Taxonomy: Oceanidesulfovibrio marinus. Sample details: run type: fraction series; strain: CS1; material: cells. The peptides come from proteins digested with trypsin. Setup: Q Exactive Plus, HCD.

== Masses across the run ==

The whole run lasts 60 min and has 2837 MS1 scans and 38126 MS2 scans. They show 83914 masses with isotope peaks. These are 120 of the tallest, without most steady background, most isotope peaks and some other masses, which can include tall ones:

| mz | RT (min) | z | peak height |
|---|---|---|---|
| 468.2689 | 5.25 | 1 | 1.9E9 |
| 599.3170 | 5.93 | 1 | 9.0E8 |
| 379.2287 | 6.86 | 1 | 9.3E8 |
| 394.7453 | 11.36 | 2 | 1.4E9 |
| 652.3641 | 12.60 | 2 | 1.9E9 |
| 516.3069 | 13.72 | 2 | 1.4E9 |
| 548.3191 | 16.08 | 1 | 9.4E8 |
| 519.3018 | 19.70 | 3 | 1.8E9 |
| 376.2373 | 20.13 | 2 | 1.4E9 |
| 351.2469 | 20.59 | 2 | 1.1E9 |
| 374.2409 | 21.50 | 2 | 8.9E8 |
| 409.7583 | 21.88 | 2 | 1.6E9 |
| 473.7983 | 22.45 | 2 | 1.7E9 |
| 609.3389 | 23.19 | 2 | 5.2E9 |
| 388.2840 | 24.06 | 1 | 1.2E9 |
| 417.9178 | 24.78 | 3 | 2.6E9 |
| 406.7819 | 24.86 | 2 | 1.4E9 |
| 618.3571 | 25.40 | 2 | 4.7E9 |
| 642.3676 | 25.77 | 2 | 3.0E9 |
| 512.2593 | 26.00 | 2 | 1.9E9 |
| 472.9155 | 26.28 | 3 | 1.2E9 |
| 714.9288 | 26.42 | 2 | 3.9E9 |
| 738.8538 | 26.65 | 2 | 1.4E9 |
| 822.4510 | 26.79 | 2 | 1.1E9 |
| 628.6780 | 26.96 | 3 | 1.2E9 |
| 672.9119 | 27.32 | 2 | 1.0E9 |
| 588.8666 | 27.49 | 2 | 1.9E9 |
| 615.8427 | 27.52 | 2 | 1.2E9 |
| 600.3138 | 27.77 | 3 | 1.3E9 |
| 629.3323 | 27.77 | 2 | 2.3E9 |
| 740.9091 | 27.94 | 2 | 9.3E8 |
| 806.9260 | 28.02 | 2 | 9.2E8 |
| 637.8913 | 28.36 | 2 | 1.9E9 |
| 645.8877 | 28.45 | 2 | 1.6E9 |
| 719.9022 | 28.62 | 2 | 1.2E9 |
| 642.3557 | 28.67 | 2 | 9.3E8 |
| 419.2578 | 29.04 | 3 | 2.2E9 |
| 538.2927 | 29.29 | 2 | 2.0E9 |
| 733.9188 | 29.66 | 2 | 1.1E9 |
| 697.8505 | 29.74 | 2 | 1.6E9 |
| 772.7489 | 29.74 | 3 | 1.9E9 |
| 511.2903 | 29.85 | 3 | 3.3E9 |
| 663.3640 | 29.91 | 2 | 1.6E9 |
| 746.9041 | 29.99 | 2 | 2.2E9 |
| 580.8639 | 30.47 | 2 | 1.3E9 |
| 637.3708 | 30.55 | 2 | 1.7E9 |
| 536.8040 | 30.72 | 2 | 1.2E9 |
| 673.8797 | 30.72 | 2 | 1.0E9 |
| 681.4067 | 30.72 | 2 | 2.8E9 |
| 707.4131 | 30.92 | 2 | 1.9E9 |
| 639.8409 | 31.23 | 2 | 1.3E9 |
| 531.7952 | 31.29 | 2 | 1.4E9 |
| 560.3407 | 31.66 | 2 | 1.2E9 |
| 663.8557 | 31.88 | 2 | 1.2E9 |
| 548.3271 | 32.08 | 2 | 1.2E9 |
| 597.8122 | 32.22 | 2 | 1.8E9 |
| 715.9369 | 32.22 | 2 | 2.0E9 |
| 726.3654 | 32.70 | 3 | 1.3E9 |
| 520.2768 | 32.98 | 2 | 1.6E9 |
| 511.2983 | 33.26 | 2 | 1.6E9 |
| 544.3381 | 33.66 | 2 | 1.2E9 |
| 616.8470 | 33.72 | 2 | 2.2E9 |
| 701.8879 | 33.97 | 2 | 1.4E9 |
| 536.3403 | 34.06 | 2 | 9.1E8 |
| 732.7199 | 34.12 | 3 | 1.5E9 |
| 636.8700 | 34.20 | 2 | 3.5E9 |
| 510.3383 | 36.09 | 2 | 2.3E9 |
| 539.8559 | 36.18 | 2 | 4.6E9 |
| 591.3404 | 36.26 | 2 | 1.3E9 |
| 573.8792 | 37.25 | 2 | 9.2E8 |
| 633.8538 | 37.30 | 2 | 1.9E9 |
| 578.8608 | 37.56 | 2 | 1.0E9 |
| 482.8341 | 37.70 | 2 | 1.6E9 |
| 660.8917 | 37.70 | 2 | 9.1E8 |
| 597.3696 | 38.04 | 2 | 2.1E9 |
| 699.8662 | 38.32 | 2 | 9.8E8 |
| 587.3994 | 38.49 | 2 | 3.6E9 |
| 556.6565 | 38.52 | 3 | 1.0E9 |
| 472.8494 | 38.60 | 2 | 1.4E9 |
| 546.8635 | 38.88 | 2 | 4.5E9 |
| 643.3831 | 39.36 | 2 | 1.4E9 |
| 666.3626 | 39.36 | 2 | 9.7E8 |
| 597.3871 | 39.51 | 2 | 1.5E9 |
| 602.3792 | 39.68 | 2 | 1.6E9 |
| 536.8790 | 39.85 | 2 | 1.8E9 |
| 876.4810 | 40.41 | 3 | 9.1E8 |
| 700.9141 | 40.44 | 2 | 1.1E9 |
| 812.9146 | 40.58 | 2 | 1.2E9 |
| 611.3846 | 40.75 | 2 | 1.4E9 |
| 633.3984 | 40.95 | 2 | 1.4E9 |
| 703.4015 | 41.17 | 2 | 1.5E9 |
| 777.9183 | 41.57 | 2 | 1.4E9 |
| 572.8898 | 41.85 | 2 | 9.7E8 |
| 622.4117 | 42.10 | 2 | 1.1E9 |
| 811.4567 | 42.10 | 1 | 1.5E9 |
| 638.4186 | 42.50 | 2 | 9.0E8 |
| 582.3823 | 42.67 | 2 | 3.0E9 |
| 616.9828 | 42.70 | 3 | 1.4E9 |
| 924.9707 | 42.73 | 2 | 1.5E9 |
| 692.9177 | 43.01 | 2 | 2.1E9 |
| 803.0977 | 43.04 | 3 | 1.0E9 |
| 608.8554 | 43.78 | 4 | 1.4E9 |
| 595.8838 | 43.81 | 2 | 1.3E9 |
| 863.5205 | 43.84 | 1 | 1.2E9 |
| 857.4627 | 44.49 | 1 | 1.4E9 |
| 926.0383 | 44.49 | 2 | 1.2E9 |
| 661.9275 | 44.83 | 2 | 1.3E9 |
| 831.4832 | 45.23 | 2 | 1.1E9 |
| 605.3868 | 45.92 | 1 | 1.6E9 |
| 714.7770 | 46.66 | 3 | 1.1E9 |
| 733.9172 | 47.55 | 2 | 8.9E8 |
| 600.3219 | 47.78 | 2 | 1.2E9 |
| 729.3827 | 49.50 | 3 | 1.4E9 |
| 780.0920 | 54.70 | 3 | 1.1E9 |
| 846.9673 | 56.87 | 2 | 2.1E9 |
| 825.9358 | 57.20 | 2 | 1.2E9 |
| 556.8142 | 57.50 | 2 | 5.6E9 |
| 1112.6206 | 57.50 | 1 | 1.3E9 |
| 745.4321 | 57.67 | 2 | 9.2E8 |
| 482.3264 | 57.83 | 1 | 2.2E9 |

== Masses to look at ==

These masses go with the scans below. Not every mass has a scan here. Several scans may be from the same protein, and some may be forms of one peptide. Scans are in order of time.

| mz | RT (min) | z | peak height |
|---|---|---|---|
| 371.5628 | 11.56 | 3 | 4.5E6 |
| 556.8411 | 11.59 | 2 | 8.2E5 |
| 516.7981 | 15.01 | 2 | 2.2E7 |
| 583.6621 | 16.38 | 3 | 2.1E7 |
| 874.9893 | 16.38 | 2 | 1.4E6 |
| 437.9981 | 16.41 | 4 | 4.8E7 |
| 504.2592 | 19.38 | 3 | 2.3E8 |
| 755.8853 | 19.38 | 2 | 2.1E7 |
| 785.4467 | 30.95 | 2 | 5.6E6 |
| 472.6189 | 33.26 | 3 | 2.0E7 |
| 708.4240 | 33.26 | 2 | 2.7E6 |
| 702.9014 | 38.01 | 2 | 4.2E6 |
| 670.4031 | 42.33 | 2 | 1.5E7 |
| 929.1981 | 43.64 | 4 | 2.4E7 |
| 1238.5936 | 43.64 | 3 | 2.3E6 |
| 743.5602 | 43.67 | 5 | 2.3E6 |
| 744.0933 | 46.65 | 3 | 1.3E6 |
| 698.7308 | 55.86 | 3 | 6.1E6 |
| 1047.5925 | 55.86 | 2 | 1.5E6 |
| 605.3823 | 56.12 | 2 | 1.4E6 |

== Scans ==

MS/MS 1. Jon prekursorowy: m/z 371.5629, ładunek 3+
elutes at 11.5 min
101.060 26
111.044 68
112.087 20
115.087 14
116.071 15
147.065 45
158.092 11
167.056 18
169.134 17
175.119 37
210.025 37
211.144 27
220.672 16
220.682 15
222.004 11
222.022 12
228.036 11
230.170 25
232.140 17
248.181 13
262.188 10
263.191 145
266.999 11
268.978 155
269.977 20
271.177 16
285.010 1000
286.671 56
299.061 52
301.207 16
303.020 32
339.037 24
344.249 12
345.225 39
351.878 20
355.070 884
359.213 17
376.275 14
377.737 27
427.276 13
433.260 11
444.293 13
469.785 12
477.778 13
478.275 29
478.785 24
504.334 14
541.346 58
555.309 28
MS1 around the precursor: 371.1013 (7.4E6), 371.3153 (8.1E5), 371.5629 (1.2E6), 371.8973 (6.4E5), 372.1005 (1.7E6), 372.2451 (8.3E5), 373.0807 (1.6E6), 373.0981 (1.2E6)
Explained peaks: 175.119 y1, 232.140 y2, 345.225 y3, 444.293 y4, 541.346 y5, 271.177 y5 2+, 377.737 y7 2+, 359.213 b1, 286.671 b3 2+, 469.785 b7 2+, 158.092 y1-NH3, 555.309 b3-NH3, 112.087 imm R-NH3, 230.170 whole tag
Possible identities:
1. [TMT6plex]-EGRPVLGR	0.90

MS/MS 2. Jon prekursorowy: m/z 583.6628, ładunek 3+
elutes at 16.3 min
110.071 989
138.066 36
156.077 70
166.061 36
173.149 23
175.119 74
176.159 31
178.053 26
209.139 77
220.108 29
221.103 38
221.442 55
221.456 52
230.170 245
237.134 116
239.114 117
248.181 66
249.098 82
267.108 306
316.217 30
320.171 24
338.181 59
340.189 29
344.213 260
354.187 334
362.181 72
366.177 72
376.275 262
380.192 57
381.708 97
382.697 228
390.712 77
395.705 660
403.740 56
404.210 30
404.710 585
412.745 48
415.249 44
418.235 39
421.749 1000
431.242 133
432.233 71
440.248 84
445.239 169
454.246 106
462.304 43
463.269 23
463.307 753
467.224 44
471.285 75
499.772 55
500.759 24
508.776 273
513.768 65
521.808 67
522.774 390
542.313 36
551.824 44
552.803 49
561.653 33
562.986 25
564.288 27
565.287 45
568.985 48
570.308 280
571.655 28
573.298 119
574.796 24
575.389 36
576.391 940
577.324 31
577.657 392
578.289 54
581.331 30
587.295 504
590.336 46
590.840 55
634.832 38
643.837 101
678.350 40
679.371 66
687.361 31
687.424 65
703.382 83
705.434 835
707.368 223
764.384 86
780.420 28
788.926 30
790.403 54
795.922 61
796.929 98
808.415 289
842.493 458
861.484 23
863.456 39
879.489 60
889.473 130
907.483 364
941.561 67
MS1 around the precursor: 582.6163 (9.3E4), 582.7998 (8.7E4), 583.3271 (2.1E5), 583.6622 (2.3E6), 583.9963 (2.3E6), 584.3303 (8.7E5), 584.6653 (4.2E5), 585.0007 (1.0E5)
Explained peaks: 376.275 y1, 463.307 y2, 576.391 y3, 705.434 y4, 842.493 y5, 421.749 y5 2+, 941.561 y6, 471.285 y6 2+, 521.808 y7 2+, 590.336 y8 2+, 703.382 y10 2+, 344.213 b1, 570.308 b3, 707.368 b4, 354.187 b4 2+, 808.415 b5, 404.710 b5 2+, 907.483 b6, 454.246 b6 2+, 522.774 b7 2+, 587.295 b8 2+, 643.837 b9 2+, 687.424 y4-H2O, 412.745 y5-H2O 2+, 581.331 y8-H2O 2+, 790.403 b5-H2O, 395.705 b5-H2O 2+, 889.473 b6-H2O, 445.239 b6-H2O 2+, 513.768 b7-H2O 2+, 578.289 b8-H2O 2+, 634.832 b9-H2O 2+, 678.350 b10-H2O 2+, 316.217 a1, 542.313 a3, 679.371 a4, 780.420 a5, 879.489 a6, 577.657 p-H2O 3+, 209.139 internal VH-CO, 221.103 internal HT-H2O, 237.134 internal VH, 239.114 internal HT, 249.098 internal EH-H2O, 267.108 internal EH, 320.171 internal HTV-H2O, 338.181 internal HTV, 362.181 internal HEL-H2O, 366.177 internal VHE, 380.192 internal HEL, 467.224 internal EHTV, 110.071 imm H, 230.170 whole tag, 590.840 y8 2+ iso1
Possible identities:
1. [TMT6plex]-NPEHTVHELSK[TMT6plex]	0.99

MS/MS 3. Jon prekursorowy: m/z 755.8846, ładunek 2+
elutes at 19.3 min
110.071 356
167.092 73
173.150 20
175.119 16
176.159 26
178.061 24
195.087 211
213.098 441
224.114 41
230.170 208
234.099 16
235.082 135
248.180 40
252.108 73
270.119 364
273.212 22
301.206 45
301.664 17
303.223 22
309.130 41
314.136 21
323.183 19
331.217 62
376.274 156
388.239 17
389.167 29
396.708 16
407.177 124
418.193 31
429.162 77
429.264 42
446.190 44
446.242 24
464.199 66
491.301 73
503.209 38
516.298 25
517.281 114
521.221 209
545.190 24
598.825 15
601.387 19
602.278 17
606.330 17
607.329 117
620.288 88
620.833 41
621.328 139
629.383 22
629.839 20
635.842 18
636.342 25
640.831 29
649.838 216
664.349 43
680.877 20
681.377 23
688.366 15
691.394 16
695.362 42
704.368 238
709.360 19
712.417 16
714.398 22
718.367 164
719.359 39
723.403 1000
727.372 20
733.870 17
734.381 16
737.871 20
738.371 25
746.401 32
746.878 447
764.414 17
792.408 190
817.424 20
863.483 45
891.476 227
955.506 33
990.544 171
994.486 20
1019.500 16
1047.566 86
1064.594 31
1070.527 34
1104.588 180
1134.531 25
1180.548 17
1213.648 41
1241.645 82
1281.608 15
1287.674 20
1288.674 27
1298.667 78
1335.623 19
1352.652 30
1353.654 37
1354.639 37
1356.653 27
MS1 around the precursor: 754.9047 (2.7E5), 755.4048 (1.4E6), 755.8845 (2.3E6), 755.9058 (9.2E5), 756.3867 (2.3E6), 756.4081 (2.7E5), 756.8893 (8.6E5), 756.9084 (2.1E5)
Explained peaks: 213.098 y2, 270.119 y3, 407.177 y4, 464.199 y5, 521.221 y6, 620.288 y7, 719.359 y8, 994.486 y10, 1180.548 y12, 331.217 b1, 388.239 b2, 517.281 b3, 664.349 b4, 792.408 b5, 891.476 b6, 990.544 b7, 1047.566 b8, 1104.588 b9, 1241.645 b10, 621.328 b10 2+, 1298.667 b11, 649.838 b11 2+, 718.367 b12 2+, 195.087 y2-H2O, 252.108 y3-H2O, 389.167 y4-H2O, 640.831 b11-H2O 2+, 709.360 b12-H2O 2+, 303.223 a1, 764.414 a5, 863.483 a6, 1213.648 a10, 746.878 p-H2O 2+, 309.130 internal GGHG, 110.071 imm H, 230.170 whole tag
Possible identities:
1. [TMT6plex]-TGEFQVVGGHGHG	0.99
Apparently also in the isolation window: [TMT6plex]-AQSLM[Oxidation]QDDK[TMT6plex], 2+, precursor 755.40. Ions: 376.274 y1, 429.264 b2, 491.301 y2, 516.298 b3, 606.330 y3, 629.383 b4, 1019.500 b7, 1134.531 b8

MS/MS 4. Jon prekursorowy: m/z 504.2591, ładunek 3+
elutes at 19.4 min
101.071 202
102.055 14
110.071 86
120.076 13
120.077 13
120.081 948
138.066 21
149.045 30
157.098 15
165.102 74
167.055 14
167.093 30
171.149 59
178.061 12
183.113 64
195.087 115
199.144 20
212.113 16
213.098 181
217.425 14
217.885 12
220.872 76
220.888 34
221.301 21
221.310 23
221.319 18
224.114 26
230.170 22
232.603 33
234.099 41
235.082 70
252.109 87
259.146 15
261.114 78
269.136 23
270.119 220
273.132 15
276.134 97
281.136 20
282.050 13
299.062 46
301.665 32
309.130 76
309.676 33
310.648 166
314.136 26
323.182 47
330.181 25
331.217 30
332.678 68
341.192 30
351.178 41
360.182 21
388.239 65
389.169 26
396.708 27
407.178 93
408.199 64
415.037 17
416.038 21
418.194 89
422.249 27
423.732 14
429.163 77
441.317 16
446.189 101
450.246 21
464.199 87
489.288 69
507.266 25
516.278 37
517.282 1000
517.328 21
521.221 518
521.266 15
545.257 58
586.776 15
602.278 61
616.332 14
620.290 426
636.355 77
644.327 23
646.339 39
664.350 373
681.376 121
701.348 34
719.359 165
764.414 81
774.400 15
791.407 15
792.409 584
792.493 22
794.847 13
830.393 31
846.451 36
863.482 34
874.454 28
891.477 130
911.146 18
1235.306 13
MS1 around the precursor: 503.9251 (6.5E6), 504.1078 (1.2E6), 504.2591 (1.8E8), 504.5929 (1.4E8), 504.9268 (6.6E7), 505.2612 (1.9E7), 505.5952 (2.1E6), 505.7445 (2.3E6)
The same neutral mass as scan 3, in a different charge state and at about the same time. The peaks in common include scan 3's b6, y2, y3, y4, y5, y6, y7 and y8.
Explained peaks: 213.098 y2, 270.119 y3, 407.178 y4, 464.199 y5, 232.603 y5 2+, 521.221 y6, 261.114 y6 2+, 620.290 y7, 310.648 y7 2+, 719.359 y8, 360.182 y8 2+, 331.217 b1, 388.239 b2, 517.282 b3, 664.350 b4, 792.409 b5, 891.477 b6, 195.087 y2-H2O, 252.109 y3-H2O, 389.169 y4-H2O, 830.393 y9-NH3, 646.339 b4-H2O, 774.400 b5-H2O, 874.454 b6-NH3, 489.288 a3, 636.355 a4, 764.414 a5, 863.482 a6, 157.098 internal VG, 171.149 internal VV-CO, 199.144 internal VV, 276.134 internal FQ, 309.130 internal GGHG, 351.178 internal VGGH, 101.071 imm Q, 102.055 imm E, 110.071 imm H, 120.081 imm F, 230.170 whole tag
Possible identities:
1. [TMT6plex]-TGEFQVVGGHGHG	0.99

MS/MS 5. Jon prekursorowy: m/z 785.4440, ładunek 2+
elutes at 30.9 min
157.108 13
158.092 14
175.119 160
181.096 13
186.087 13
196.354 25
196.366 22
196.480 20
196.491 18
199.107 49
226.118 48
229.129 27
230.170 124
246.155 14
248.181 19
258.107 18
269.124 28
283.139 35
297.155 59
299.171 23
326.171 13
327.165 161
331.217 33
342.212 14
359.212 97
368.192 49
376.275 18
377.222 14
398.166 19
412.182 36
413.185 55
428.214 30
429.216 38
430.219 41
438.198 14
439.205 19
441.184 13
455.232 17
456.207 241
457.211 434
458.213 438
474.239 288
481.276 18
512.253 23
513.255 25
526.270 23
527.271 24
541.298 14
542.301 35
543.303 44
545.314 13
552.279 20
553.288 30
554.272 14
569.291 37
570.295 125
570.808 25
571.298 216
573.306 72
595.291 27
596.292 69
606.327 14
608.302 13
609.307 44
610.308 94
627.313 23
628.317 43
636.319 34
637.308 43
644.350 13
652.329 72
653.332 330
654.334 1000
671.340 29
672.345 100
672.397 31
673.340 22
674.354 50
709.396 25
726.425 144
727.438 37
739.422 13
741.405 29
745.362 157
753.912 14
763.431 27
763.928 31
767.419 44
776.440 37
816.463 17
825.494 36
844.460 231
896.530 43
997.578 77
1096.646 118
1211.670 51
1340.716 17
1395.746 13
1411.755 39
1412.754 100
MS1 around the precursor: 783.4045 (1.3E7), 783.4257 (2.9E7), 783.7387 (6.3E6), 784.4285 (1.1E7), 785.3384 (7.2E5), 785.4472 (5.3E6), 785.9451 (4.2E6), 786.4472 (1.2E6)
Explained peaks: 175.119 y1, 246.155 y2, 726.425 y7, 825.494 y8, 896.530 y9, 997.578 y10, 1096.646 y11, 359.212 b1, 474.239 b2, 573.306 b3, 674.354 b4, 844.460 b6, 157.108 y1-H2O, 158.092 y1-NH3, 229.129 y2-NH3, 342.212 y3-NH3, 709.396 y7-NH3, 331.217 a1, 545.314 a3, 816.463 a6, 776.440 p-H2O 2+, 297.155 internal PQA, 368.192 internal PQAA, 481.276 internal PQAAL, 230.170 whole tag
Possible identities:
1. [TMT6plex]-EDVTAVPQAALAR	0.99

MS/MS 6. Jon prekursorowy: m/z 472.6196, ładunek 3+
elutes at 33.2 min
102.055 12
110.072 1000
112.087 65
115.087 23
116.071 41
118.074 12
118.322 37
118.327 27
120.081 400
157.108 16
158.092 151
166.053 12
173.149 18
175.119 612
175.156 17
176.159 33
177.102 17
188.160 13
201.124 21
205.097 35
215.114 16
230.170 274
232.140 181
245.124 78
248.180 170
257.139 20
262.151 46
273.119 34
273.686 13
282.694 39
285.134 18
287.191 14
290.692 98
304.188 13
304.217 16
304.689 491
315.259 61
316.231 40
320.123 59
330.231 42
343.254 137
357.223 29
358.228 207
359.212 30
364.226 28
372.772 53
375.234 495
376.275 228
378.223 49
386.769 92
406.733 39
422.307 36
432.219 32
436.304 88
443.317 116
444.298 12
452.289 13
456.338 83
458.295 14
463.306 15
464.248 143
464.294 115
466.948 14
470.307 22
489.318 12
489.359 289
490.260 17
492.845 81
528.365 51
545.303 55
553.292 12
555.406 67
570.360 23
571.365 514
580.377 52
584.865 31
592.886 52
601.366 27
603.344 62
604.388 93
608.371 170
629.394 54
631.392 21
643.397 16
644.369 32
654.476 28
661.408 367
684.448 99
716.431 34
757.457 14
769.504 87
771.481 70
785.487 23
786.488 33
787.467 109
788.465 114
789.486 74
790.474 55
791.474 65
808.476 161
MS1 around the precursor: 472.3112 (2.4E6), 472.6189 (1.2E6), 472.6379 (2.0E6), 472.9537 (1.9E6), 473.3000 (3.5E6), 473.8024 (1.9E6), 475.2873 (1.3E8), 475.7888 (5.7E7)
Explained peaks: 376.275 y1, 489.359 y2, 604.388 y3, 661.408 y4, 808.476 y5, 287.191 b1, 358.228 b2, 608.371 b4, 304.689 b4 2+, 378.223 b5 2+, 406.733 b6 2+, 464.248 b7 2+, 643.397 y4-H2O, 330.231 a2, 443.317 a3, 580.377 a4, 177.102 internal FG-CO, 205.097 internal FG, 257.139 internal HF-CO, 285.134 internal HF, 320.123 internal FGD, 110.072 imm H, 120.081 imm F, 230.170 whole tag
Possible identities:
1. [TMT6plex]-GAIHFGDLK[TMT6plex]	0.99

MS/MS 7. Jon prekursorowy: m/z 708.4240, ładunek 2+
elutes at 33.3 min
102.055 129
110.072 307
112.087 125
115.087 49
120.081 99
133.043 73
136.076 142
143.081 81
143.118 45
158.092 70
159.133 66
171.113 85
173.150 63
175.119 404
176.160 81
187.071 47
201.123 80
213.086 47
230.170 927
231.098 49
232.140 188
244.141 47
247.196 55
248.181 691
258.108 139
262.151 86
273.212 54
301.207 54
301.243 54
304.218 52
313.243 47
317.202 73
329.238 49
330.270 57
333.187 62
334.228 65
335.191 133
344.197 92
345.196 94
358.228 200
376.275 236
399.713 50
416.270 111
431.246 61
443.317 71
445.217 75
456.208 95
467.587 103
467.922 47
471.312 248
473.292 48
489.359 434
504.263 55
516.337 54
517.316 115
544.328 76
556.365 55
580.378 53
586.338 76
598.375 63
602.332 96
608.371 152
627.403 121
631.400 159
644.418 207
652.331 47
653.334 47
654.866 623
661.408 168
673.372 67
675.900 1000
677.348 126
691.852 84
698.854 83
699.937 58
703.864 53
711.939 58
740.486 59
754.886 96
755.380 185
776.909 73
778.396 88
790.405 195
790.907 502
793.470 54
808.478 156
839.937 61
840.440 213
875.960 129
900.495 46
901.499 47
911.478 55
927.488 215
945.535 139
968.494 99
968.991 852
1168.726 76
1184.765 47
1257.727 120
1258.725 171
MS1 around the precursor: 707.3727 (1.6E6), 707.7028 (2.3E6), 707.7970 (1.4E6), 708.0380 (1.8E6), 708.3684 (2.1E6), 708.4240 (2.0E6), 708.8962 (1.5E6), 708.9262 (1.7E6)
The same neutral mass as scan 6, in a different charge state and at about the same time. Recurring here: that scan's b2, b4, y1, y2, y4 and y5.
Explained peaks: 376.275 y1, 489.359 y2, 661.408 y4, 808.478 y5, 945.535 y6, 358.228 b2, 471.312 b3, 608.371 b4, 927.488 b7, 443.317 a3, 580.378 a4, 110.072 imm H, 120.081 imm F, 230.170 whole tag
Possible identities:
1. [TMT6plex]-GAIHFGDLK[TMT6plex]	0.99

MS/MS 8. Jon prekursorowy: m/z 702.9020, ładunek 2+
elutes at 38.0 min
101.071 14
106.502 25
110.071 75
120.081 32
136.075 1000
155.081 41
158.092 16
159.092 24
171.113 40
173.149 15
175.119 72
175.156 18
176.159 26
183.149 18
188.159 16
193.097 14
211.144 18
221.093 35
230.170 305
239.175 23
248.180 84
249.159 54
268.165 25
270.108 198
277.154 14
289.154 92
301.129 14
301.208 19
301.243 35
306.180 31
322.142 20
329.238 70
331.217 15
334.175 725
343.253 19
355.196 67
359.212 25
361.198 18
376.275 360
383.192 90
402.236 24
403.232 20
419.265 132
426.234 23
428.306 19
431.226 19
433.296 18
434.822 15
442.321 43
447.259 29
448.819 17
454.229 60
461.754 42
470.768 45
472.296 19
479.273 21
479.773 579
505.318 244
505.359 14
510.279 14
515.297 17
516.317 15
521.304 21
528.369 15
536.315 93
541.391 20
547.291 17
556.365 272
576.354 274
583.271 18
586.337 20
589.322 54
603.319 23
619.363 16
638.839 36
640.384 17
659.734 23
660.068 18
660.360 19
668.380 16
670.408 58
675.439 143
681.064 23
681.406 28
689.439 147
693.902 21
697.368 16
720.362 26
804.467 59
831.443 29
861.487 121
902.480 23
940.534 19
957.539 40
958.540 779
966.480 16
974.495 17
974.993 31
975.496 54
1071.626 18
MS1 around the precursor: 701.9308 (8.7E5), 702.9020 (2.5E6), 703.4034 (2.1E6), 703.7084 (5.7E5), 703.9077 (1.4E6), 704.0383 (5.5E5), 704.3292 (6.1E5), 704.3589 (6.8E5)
Explained peaks: 376.275 y1, 505.318 y2, 576.354 y3, 689.439 y4, 804.467 y5, 861.487 y6, 958.540 y7, 479.773 y7 2+, 1071.626 y8, 536.315 y8 2+, 171.113 b2, 334.175 b3, 447.259 b4, 940.534 y7-H2O, 470.768 y7-H2O 2+, 306.180 a3, 419.265 a4, 155.081 internal PG, 183.149 internal LP-CO, 193.097 internal GY-CO, 211.144 internal LP, 221.093 internal GY, 249.159 internal YL-CO, 268.165 internal LPG, 270.108 internal PGD, 277.154 internal YL, 383.192 internal LPGD, 431.226 internal GYLP, 454.229 internal PGDLA, 583.271 internal PGDLAE, 136.075 imm Y, 230.170 whole tag
Possible identities:
1. LGYLPGDLAEK[TMT6plex]	0.99

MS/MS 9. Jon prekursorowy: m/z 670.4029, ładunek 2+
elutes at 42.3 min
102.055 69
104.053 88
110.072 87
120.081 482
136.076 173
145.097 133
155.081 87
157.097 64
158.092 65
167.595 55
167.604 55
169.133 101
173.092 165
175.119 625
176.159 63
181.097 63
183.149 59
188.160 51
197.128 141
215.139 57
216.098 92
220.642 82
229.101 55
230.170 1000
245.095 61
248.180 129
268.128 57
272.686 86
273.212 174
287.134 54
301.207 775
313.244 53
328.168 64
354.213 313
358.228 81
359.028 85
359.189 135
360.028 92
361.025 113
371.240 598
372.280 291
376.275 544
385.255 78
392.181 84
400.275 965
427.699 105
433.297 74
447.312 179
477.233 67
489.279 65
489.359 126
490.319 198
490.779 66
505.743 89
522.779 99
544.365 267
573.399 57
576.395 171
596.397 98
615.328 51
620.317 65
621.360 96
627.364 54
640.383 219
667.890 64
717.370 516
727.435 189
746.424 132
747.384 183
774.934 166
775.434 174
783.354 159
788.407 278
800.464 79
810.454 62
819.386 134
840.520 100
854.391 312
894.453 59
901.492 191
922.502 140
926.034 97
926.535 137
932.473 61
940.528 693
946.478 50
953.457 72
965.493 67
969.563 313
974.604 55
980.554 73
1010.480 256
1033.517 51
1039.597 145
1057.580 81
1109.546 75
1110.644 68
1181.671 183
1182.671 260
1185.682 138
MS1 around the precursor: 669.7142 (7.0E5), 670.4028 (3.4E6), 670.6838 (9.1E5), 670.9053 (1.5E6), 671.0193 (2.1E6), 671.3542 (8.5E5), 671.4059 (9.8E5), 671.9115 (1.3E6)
Explained peaks: 175.119 y1, 371.240 y3, 940.528 y8, 1039.597 y9, 301.207 b1, 400.275 b2, 596.397 b4, 727.435 b5, 840.520 b6, 969.563 b7, 158.092 y1-NH3, 354.213 y3-NH3, 273.212 a1, 372.280 a2, 328.168 internal PVM, 102.055 imm E, 104.053 imm M, 230.170 whole tag
Possible identities:
1. [TMT6plex]-AVPVMLEPVR	0.99
Apparently also in the isolation window: [TMT6plex]-YM[Oxidation]DAGAVGVIAPMVNTR, 3+, precursor 670.68. Ions: 489.279 y4, 620.317 y5, 717.370 y6, 783.354 b5, 788.407 y7, 854.391 b6, 901.492 y8, 953.457 b7, 1010.480 b8, 1057.580 y10, 1109.546 b9

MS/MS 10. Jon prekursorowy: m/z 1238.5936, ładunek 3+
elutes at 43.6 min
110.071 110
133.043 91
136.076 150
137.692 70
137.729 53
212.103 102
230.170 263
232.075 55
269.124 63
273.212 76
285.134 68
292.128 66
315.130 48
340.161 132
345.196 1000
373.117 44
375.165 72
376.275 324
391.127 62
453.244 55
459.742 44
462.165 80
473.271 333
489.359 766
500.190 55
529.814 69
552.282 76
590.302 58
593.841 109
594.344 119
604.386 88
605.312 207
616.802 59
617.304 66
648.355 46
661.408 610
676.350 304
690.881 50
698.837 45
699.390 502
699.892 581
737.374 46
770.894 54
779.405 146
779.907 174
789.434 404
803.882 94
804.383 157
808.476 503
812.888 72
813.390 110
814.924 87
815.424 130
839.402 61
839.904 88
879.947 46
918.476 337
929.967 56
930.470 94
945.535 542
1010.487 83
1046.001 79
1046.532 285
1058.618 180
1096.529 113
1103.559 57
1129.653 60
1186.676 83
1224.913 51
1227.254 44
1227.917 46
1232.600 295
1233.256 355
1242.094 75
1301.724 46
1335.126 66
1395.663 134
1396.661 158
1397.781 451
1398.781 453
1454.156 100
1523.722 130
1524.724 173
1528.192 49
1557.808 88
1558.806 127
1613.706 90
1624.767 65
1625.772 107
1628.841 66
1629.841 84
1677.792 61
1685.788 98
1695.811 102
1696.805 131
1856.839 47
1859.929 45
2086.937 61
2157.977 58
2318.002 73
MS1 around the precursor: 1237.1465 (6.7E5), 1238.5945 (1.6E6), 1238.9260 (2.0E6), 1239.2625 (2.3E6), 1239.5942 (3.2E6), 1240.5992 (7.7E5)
Compared with scan 6, this peptide measures about 2297.92 Da heavier. Shared peaks include scan 6's y1, y2, y3, y4 and y5.
Explained peaks: 376.275 y1, 489.359 y2, 604.386 y3, 661.408 y4, 808.476 y5, 945.535 y6, 473.271 y6 2+, 1058.618 y7, 529.814 y7 2+, 1129.653 y8, 1186.676 y9, 593.841 y9 2+, 1397.781 y11, 699.390 y11 2+, 1557.808 y12, 779.405 y12 2+, 1628.841 y13, 814.924 y13 2+, 929.967 y15 2+, 345.196 b1, 605.312 b3, 676.350 b4, 789.434 b5, 918.476 b6, 1046.532 b7, 1103.559 b8, 1232.600 b9, 1395.663 b10, 1523.722 b11, 1624.767 b12, 1695.811 b13, 690.881 y11-NH3 2+, 770.894 y12-NH3 2+, 1454.156 y24-H2O 2+, 1677.792 b13-H2O, 648.355 a4, 212.103 internal PN, 232.075 internal AC[Carbamidomethyl], 269.124 internal PNG, 285.134 internal HF, 292.128 internal YQ, 315.130 internal EQG, 340.161 internal PNGA, 373.117 internal C[Carbamidomethyl]TE-H2O, 391.127 internal C[Carbamidomethyl]TE, 453.244 internal PNGAI, 462.165 internal AC[Carbamidomethyl]TE, 590.302 internal PNGAIH, 110.071 imm H, 133.043 imm C(cam), 136.076 imm Y, 230.170 whole tag, 594.344 y9 2+ iso1, 699.892 y11 2+ iso1, 779.907 y12 2+ iso1, 815.424 y13 2+ iso1, 930.470 y15 2+ iso1, 1396.661 b10 iso1, 1398.781 y11 iso1, 1524.724 b11 iso1, 1558.806 y12 iso1, 1625.772 b12 iso1, 1629.841 y13 iso1, 1696.805 b13 iso1
Possible identities:
1. [TMT6plex]-DPYALEQGEYQTAC[Carbamidomethyl]TEAC[Carbamidomethyl]PNGAIHFGDLK[TMT6plex]	0.99

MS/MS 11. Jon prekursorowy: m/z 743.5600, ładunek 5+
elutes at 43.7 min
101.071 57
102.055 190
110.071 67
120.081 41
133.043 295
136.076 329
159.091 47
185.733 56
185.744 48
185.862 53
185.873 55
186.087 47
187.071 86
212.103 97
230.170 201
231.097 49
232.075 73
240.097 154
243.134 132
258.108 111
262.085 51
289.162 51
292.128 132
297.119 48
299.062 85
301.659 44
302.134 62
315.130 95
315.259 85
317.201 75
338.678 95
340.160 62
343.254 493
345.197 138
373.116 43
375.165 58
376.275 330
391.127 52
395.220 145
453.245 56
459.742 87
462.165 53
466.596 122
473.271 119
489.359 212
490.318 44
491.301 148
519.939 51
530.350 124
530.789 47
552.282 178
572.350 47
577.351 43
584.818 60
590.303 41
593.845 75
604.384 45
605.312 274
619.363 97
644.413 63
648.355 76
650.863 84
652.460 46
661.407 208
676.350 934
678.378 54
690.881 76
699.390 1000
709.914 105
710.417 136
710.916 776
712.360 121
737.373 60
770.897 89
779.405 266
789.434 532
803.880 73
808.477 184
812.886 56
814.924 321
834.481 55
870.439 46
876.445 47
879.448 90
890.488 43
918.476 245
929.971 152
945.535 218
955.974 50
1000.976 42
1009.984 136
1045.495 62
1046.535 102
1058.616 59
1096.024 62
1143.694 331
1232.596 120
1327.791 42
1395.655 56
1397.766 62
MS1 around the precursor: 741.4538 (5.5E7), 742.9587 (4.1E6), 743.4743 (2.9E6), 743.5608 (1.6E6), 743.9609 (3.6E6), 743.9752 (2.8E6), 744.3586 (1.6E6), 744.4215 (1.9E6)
The same neutral mass as scan 10, at another charge and at about the same time. Shared peaks include that scan's y6 2+, y7, y9 2+, y11, y11 2+, y12 2+, y13 2+ and y15 2+.
Explained peaks: 376.275 y1, 489.359 y2, 604.384 y3, 661.407 y4, 808.477 y5, 945.535 y6, 473.271 y6 2+, 1058.616 y7, 593.845 y9 2+, 650.863 y10 2+, 1397.766 y11, 699.390 y11 2+, 466.596 y11 3+, 779.405 y12 2+, 519.939 y12 3+, 814.924 y13 2+, 879.448 y14 2+, 929.971 y15 2+, 1009.984 y16 2+, 1045.495 y17 2+, 1096.024 y18 2+, 345.197 b1, 605.312 b3, 676.350 b4, 789.434 b5, 918.476 b6, 1046.535 b7, 1232.596 b9, 1395.655 b10, 690.881 y11-NH3 2+, 770.897 y12-NH3 2+, 870.439 y14-H2O 2+, 1000.976 y16-H2O 2+, 317.201 a1, 648.355 a4, 186.087 internal QG, 187.071 internal GE, 212.103 internal PN, 231.097 internal TE, 232.075 internal AC[Carbamidomethyl], 240.097 internal EQ-H2O, 243.134 internal LE, 258.108 internal EQ, 262.085 internal C[Carbamidomethyl]T, 292.128 internal YQ, 297.119 internal EQG-H2O, 302.134 internal TEA, 315.130 internal EQG, 340.160 internal PNGA, 373.116 internal C[Carbamidomethyl]TE-H2O, 391.127 internal C[Carbamidomethyl]TE, 453.245 internal PNGAI, 462.165 internal AC[Carbamidomethyl]TE, 590.303 internal PNGAIH, 101.071 imm Q, 102.055 imm E, 110.071 imm H, 120.081 imm F, 133.043 imm C(cam), 136.076 imm Y, 230.170 whole tag
Possible identities:
1. [TMT6plex]-DPYALEQGEYQTAC[Carbamidomethyl]TEAC[Carbamidomethyl]PNGAIHFGDLK[TMT6plex]	0.99

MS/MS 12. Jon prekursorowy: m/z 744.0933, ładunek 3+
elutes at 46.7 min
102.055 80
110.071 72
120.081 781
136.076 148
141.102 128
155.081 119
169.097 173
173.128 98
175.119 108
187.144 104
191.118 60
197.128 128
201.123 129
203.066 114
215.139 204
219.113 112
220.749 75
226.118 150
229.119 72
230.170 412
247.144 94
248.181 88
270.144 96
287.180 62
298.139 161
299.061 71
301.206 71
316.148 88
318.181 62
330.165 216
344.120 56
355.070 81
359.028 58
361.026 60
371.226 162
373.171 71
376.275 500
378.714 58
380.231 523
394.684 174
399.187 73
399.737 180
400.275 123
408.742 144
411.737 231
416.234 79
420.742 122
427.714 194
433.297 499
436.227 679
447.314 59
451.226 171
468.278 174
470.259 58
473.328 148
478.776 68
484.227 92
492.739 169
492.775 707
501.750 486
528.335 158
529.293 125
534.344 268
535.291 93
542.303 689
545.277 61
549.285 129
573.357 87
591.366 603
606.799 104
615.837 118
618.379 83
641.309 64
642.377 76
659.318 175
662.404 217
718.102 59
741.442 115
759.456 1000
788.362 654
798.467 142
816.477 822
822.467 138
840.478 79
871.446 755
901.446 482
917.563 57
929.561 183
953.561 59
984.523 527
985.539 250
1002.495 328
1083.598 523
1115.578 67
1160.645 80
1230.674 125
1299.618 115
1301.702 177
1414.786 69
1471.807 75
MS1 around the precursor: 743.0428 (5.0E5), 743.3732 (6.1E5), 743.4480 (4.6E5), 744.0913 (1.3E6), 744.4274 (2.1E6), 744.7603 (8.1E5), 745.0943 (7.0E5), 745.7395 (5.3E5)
Explained peaks: 376.275 y1, 433.297 y2, 534.344 y3, 591.366 y4, 662.404 y5, 759.456 y6, 380.231 y6 2+, 816.477 y7, 408.742 y7 2+, 929.561 y8, 301.206 b1, 400.275 b2, 528.335 b3, 642.377 b4, 871.446 b6, 984.523 b7, 1083.598 b8, 1230.674 b9, 1301.702 b10, 1414.786 b11, 1471.807 b12, 573.357 y4-H2O, 287.180 y4-H2O 2+, 741.442 y6-H2O, 371.226 y6-H2O 2+, 798.467 y7-H2O, 399.737 y7-H2O 2+, 141.102 internal PA-CO, 155.081 internal GP, 169.097 internal PA, 191.118 internal FA-CO, 201.123 internal DL-CO, 219.113 internal FA, 226.118 internal GPA, 229.119 internal DL, 247.144 internal VF, 318.181 internal VFA, 344.120 internal NND, 120.081 imm F, 230.170 whole tag
Possible identities:
1. [TMT6plex]-AVQNNDLVFAIGPAGTGK[TMT6plex]	0.99

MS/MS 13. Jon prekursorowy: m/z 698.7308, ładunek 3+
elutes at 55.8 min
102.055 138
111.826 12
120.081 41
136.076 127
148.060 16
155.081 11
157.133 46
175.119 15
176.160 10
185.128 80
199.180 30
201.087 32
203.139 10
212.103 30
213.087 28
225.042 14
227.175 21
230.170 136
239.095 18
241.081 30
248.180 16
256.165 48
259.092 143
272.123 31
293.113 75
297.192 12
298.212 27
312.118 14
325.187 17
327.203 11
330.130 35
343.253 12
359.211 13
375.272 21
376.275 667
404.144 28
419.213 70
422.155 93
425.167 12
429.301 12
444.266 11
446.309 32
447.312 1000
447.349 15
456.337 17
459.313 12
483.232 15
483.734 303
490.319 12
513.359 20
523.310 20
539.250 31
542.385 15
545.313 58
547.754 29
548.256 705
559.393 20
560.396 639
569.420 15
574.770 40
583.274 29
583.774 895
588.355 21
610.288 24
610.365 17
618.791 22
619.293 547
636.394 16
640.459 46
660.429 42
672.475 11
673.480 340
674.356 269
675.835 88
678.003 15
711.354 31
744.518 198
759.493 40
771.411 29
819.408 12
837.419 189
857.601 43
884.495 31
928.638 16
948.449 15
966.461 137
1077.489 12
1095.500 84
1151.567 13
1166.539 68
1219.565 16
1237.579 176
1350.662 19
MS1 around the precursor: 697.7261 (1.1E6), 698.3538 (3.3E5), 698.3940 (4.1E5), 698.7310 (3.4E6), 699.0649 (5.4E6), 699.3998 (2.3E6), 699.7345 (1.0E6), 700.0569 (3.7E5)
Explained peaks: 376.275 y1, 447.312 y2, 560.396 y3, 673.480 y4, 744.518 y5, 857.601 y6, 429.301 y6 2+, 928.638 y7, 359.211 b1, 545.313 b3, 674.356 b4, 837.419 b5, 966.461 b6, 1095.500 b7, 1166.539 b8, 1237.579 b9, 1350.662 b10, 542.385 y3-H2O, 819.408 b5-H2O, 948.449 b6-H2O, 1077.489 b7-H2O, 1219.565 b9-H2O, 157.133 internal AL-CO, 185.128 internal AL, 199.180 internal LI-CO, 201.087 internal EA, 227.175 internal LI, 241.081 internal EE-H2O, 256.165 internal AAL, 259.092 internal EE, 272.123 internal EAA, 293.113 internal EY, 298.212 internal LAL, 312.118 internal EEA-H2O, 327.203 internal AALA, 330.130 internal EEA, 404.144 internal EYE-H2O, 422.155 internal EYE, 102.055 imm E, 136.076 imm Y, 230.170 whole tag
Possible identities:
1. [TMT6plex]-ESVEYEEAALALIAK[TMT6plex]	0.99

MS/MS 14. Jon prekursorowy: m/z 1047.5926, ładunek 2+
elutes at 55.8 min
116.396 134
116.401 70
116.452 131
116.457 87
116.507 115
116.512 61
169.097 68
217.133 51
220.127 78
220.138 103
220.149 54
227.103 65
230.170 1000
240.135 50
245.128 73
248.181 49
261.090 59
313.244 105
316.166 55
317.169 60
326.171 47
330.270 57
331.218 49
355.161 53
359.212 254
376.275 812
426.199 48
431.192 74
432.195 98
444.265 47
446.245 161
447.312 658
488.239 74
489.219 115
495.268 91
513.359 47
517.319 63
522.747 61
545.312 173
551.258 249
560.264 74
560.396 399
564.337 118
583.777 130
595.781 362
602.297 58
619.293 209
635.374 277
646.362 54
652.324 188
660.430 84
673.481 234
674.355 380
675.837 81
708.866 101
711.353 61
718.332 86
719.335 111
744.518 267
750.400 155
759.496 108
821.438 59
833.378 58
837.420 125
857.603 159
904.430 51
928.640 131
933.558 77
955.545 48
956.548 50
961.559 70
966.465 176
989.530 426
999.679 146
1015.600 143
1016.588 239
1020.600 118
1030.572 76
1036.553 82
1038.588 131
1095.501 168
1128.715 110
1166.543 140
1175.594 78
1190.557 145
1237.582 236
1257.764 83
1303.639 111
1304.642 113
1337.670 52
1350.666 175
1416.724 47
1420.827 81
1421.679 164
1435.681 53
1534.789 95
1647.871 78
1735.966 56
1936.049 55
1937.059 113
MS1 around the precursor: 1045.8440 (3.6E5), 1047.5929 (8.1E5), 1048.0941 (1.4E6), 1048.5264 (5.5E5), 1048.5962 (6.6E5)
Same neutral mass as scan 13, at another charge and at about the same time. The peaks in common include scan 13's b10, y1, y2, y3, y4, y5, y6 and y7.
Explained peaks: 376.275 y1, 447.312 y2, 560.396 y3, 673.481 y4, 744.518 y5, 857.603 y6, 928.640 y7, 999.679 y8, 1128.715 y9, 1257.764 y10, 1420.827 y11, 1735.966 y14, 359.212 b1, 446.245 b2, 545.312 b3, 674.355 b4, 837.420 b5, 966.465 b6, 1095.501 b7, 1166.543 b8, 1237.582 b9, 1350.666 b10, 1534.789 b12, 1647.871 b13, 331.218 a1, 517.319 a3, 646.362 a4, 1038.588 p-H2O 2+, 230.170 whole tag
Possible identities:
1. [TMT6plex]-ESVEYEEAALALIAK[TMT6plex]	0.99

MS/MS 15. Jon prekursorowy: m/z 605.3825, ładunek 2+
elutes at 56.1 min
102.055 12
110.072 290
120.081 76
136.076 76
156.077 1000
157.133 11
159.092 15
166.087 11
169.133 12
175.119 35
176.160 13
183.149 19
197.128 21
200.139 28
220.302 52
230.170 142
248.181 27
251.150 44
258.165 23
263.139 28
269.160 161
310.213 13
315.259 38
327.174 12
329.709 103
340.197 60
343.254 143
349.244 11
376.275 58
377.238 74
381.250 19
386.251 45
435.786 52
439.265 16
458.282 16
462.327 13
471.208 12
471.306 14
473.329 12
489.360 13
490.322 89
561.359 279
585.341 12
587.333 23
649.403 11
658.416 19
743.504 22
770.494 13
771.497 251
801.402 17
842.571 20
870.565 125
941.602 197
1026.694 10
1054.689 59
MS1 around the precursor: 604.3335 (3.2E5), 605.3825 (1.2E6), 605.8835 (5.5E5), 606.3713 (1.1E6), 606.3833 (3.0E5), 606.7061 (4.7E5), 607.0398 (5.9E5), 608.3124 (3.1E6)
Explained peaks: 156.077 y1, 269.160 y2, 340.197 y3, 439.265 y4, 649.403 y6, 377.238 b1, 490.322 b2, 561.359 b3, 658.416 b4, 771.497 b5, 870.565 b6, 941.602 b7, 1054.689 b8, 251.150 y2-H2O, 349.244 a1, 462.327 a2, 743.504 a5, 842.571 a6, 1026.694 a8, 310.213 internal PLV, 381.250 internal APLV, 110.072 imm H, 120.081 imm F, 230.170 whole tag
Possible identities:
1. [TMT6plex]-FLAPLVALH	0.99

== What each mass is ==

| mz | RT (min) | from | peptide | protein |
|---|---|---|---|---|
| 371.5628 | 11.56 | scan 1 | [TMT6plex]-EGRPVLGR | PhoH-like protein (A0A6P1ZEE7) |
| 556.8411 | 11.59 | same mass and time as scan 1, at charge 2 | [TMT6plex]-EGRPVLGR | PhoH-like protein (A0A6P1ZEE7) |
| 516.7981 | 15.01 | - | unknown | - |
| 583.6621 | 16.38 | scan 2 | [TMT6plex]-NPEHTVHELSK[TMT6plex] | 4Fe-4S dicluster domain-containing protein (A0ABX6NH36) |
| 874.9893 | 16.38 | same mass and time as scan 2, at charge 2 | [TMT6plex]-NPEHTVHELSK[TMT6plex] | 4Fe-4S dicluster domain-containing protein (A0ABX6NH36) |
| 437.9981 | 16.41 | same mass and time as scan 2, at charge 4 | [TMT6plex]-NPEHTVHELSK[TMT6plex] | 4Fe-4S dicluster domain-containing protein (A0ABX6NH36) |
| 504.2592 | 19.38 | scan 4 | [TMT6plex]-TGEFQVVGGHGHG | 4Fe-4S dicluster domain-containing protein (A0ABX6NH36) |
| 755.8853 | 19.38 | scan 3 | [TMT6plex]-TGEFQVVGGHGHG | 4Fe-4S dicluster domain-containing protein (A0ABX6NH36) |
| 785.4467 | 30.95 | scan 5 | [TMT6plex]-EDVTAVPQAALAR | Efflux transporter periplasmic adaptor subunit (A0A6P1ZD36) |
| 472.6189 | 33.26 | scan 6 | [TMT6plex]-GAIHFGDLK[TMT6plex] | 4Fe-4S dicluster domain-containing protein (A0ABX6NH36) |
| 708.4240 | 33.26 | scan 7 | [TMT6plex]-GAIHFGDLK[TMT6plex] | 4Fe-4S dicluster domain-containing protein (A0ABX6NH36) |
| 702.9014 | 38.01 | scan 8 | LGYLPGDLAEK[TMT6plex] | PhoH-like protein (A0A6P1ZEE7) |
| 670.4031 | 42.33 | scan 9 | [TMT6plex]-AVPVMLEPVR | Efflux transporter periplasmic adaptor subunit (A0A6P1ZD36) |
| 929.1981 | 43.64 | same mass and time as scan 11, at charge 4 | [TMT6plex]-DPYALEQGEYQTAC[Carbamidomethyl]TEAC[Carbamidomethyl]PNGAIHFGDLK[TMT6plex] | 4Fe-4S dicluster domain-containing protein (A0ABX6NH36) |
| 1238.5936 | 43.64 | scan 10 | [TMT6plex]-DPYALEQGEYQTAC[Carbamidomethyl]TEAC[Carbamidomethyl]PNGAIHFGDLK[TMT6plex] | 4Fe-4S dicluster domain-containing protein (A0ABX6NH36) |
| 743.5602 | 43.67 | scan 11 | [TMT6plex]-DPYALEQGEYQTAC[Carbamidomethyl]TEAC[Carbamidomethyl]PNGAIHFGDLK[TMT6plex] | 4Fe-4S dicluster domain-containing protein (A0ABX6NH36) |
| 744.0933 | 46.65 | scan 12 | [TMT6plex]-AVQNNDLVFAIGPAGTGK[TMT6plex] | PhoH-like protein (A0A6P1ZEE7) |
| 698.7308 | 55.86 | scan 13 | [TMT6plex]-ESVEYEEAALALIAK[TMT6plex] | dnaX |
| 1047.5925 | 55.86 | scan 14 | [TMT6plex]-ESVEYEEAALALIAK[TMT6plex] | dnaX |
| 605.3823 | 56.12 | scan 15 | [TMT6plex]-FLAPLVALH | dnaX |

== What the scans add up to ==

- Scans 1, 8 and 12: 3 peptides of PhoH-like protein (DQK91_15110, A0A6P1ZEE7). These scans cover residues 74-81, 128-145 and 178-188 of its 329 residues.
- Scans 2, 3, 4, 6, 7, 10 and 11: 4 peptides of 4Fe-4S dicluster domain-containing protein (E8L03_08250, A0ABX6NH36). These scans cover residues 175-214 and 253-265 of its 265 residues.
- Scans 5 and 9: 2 peptides of Efflux transporter periplasmic adaptor subunit (DQK91_16990, A0A6P1ZD36). These scans cover residues 40-49 and 311-323 of its 435 residues.
- Scans 13, 14 and 15: 2 peptides of DNA polymerase III subunit gamma/tau (dnaX, A0ABX6NKG0). These scans cover residues 193-207 and 628-636 of its 702 residues.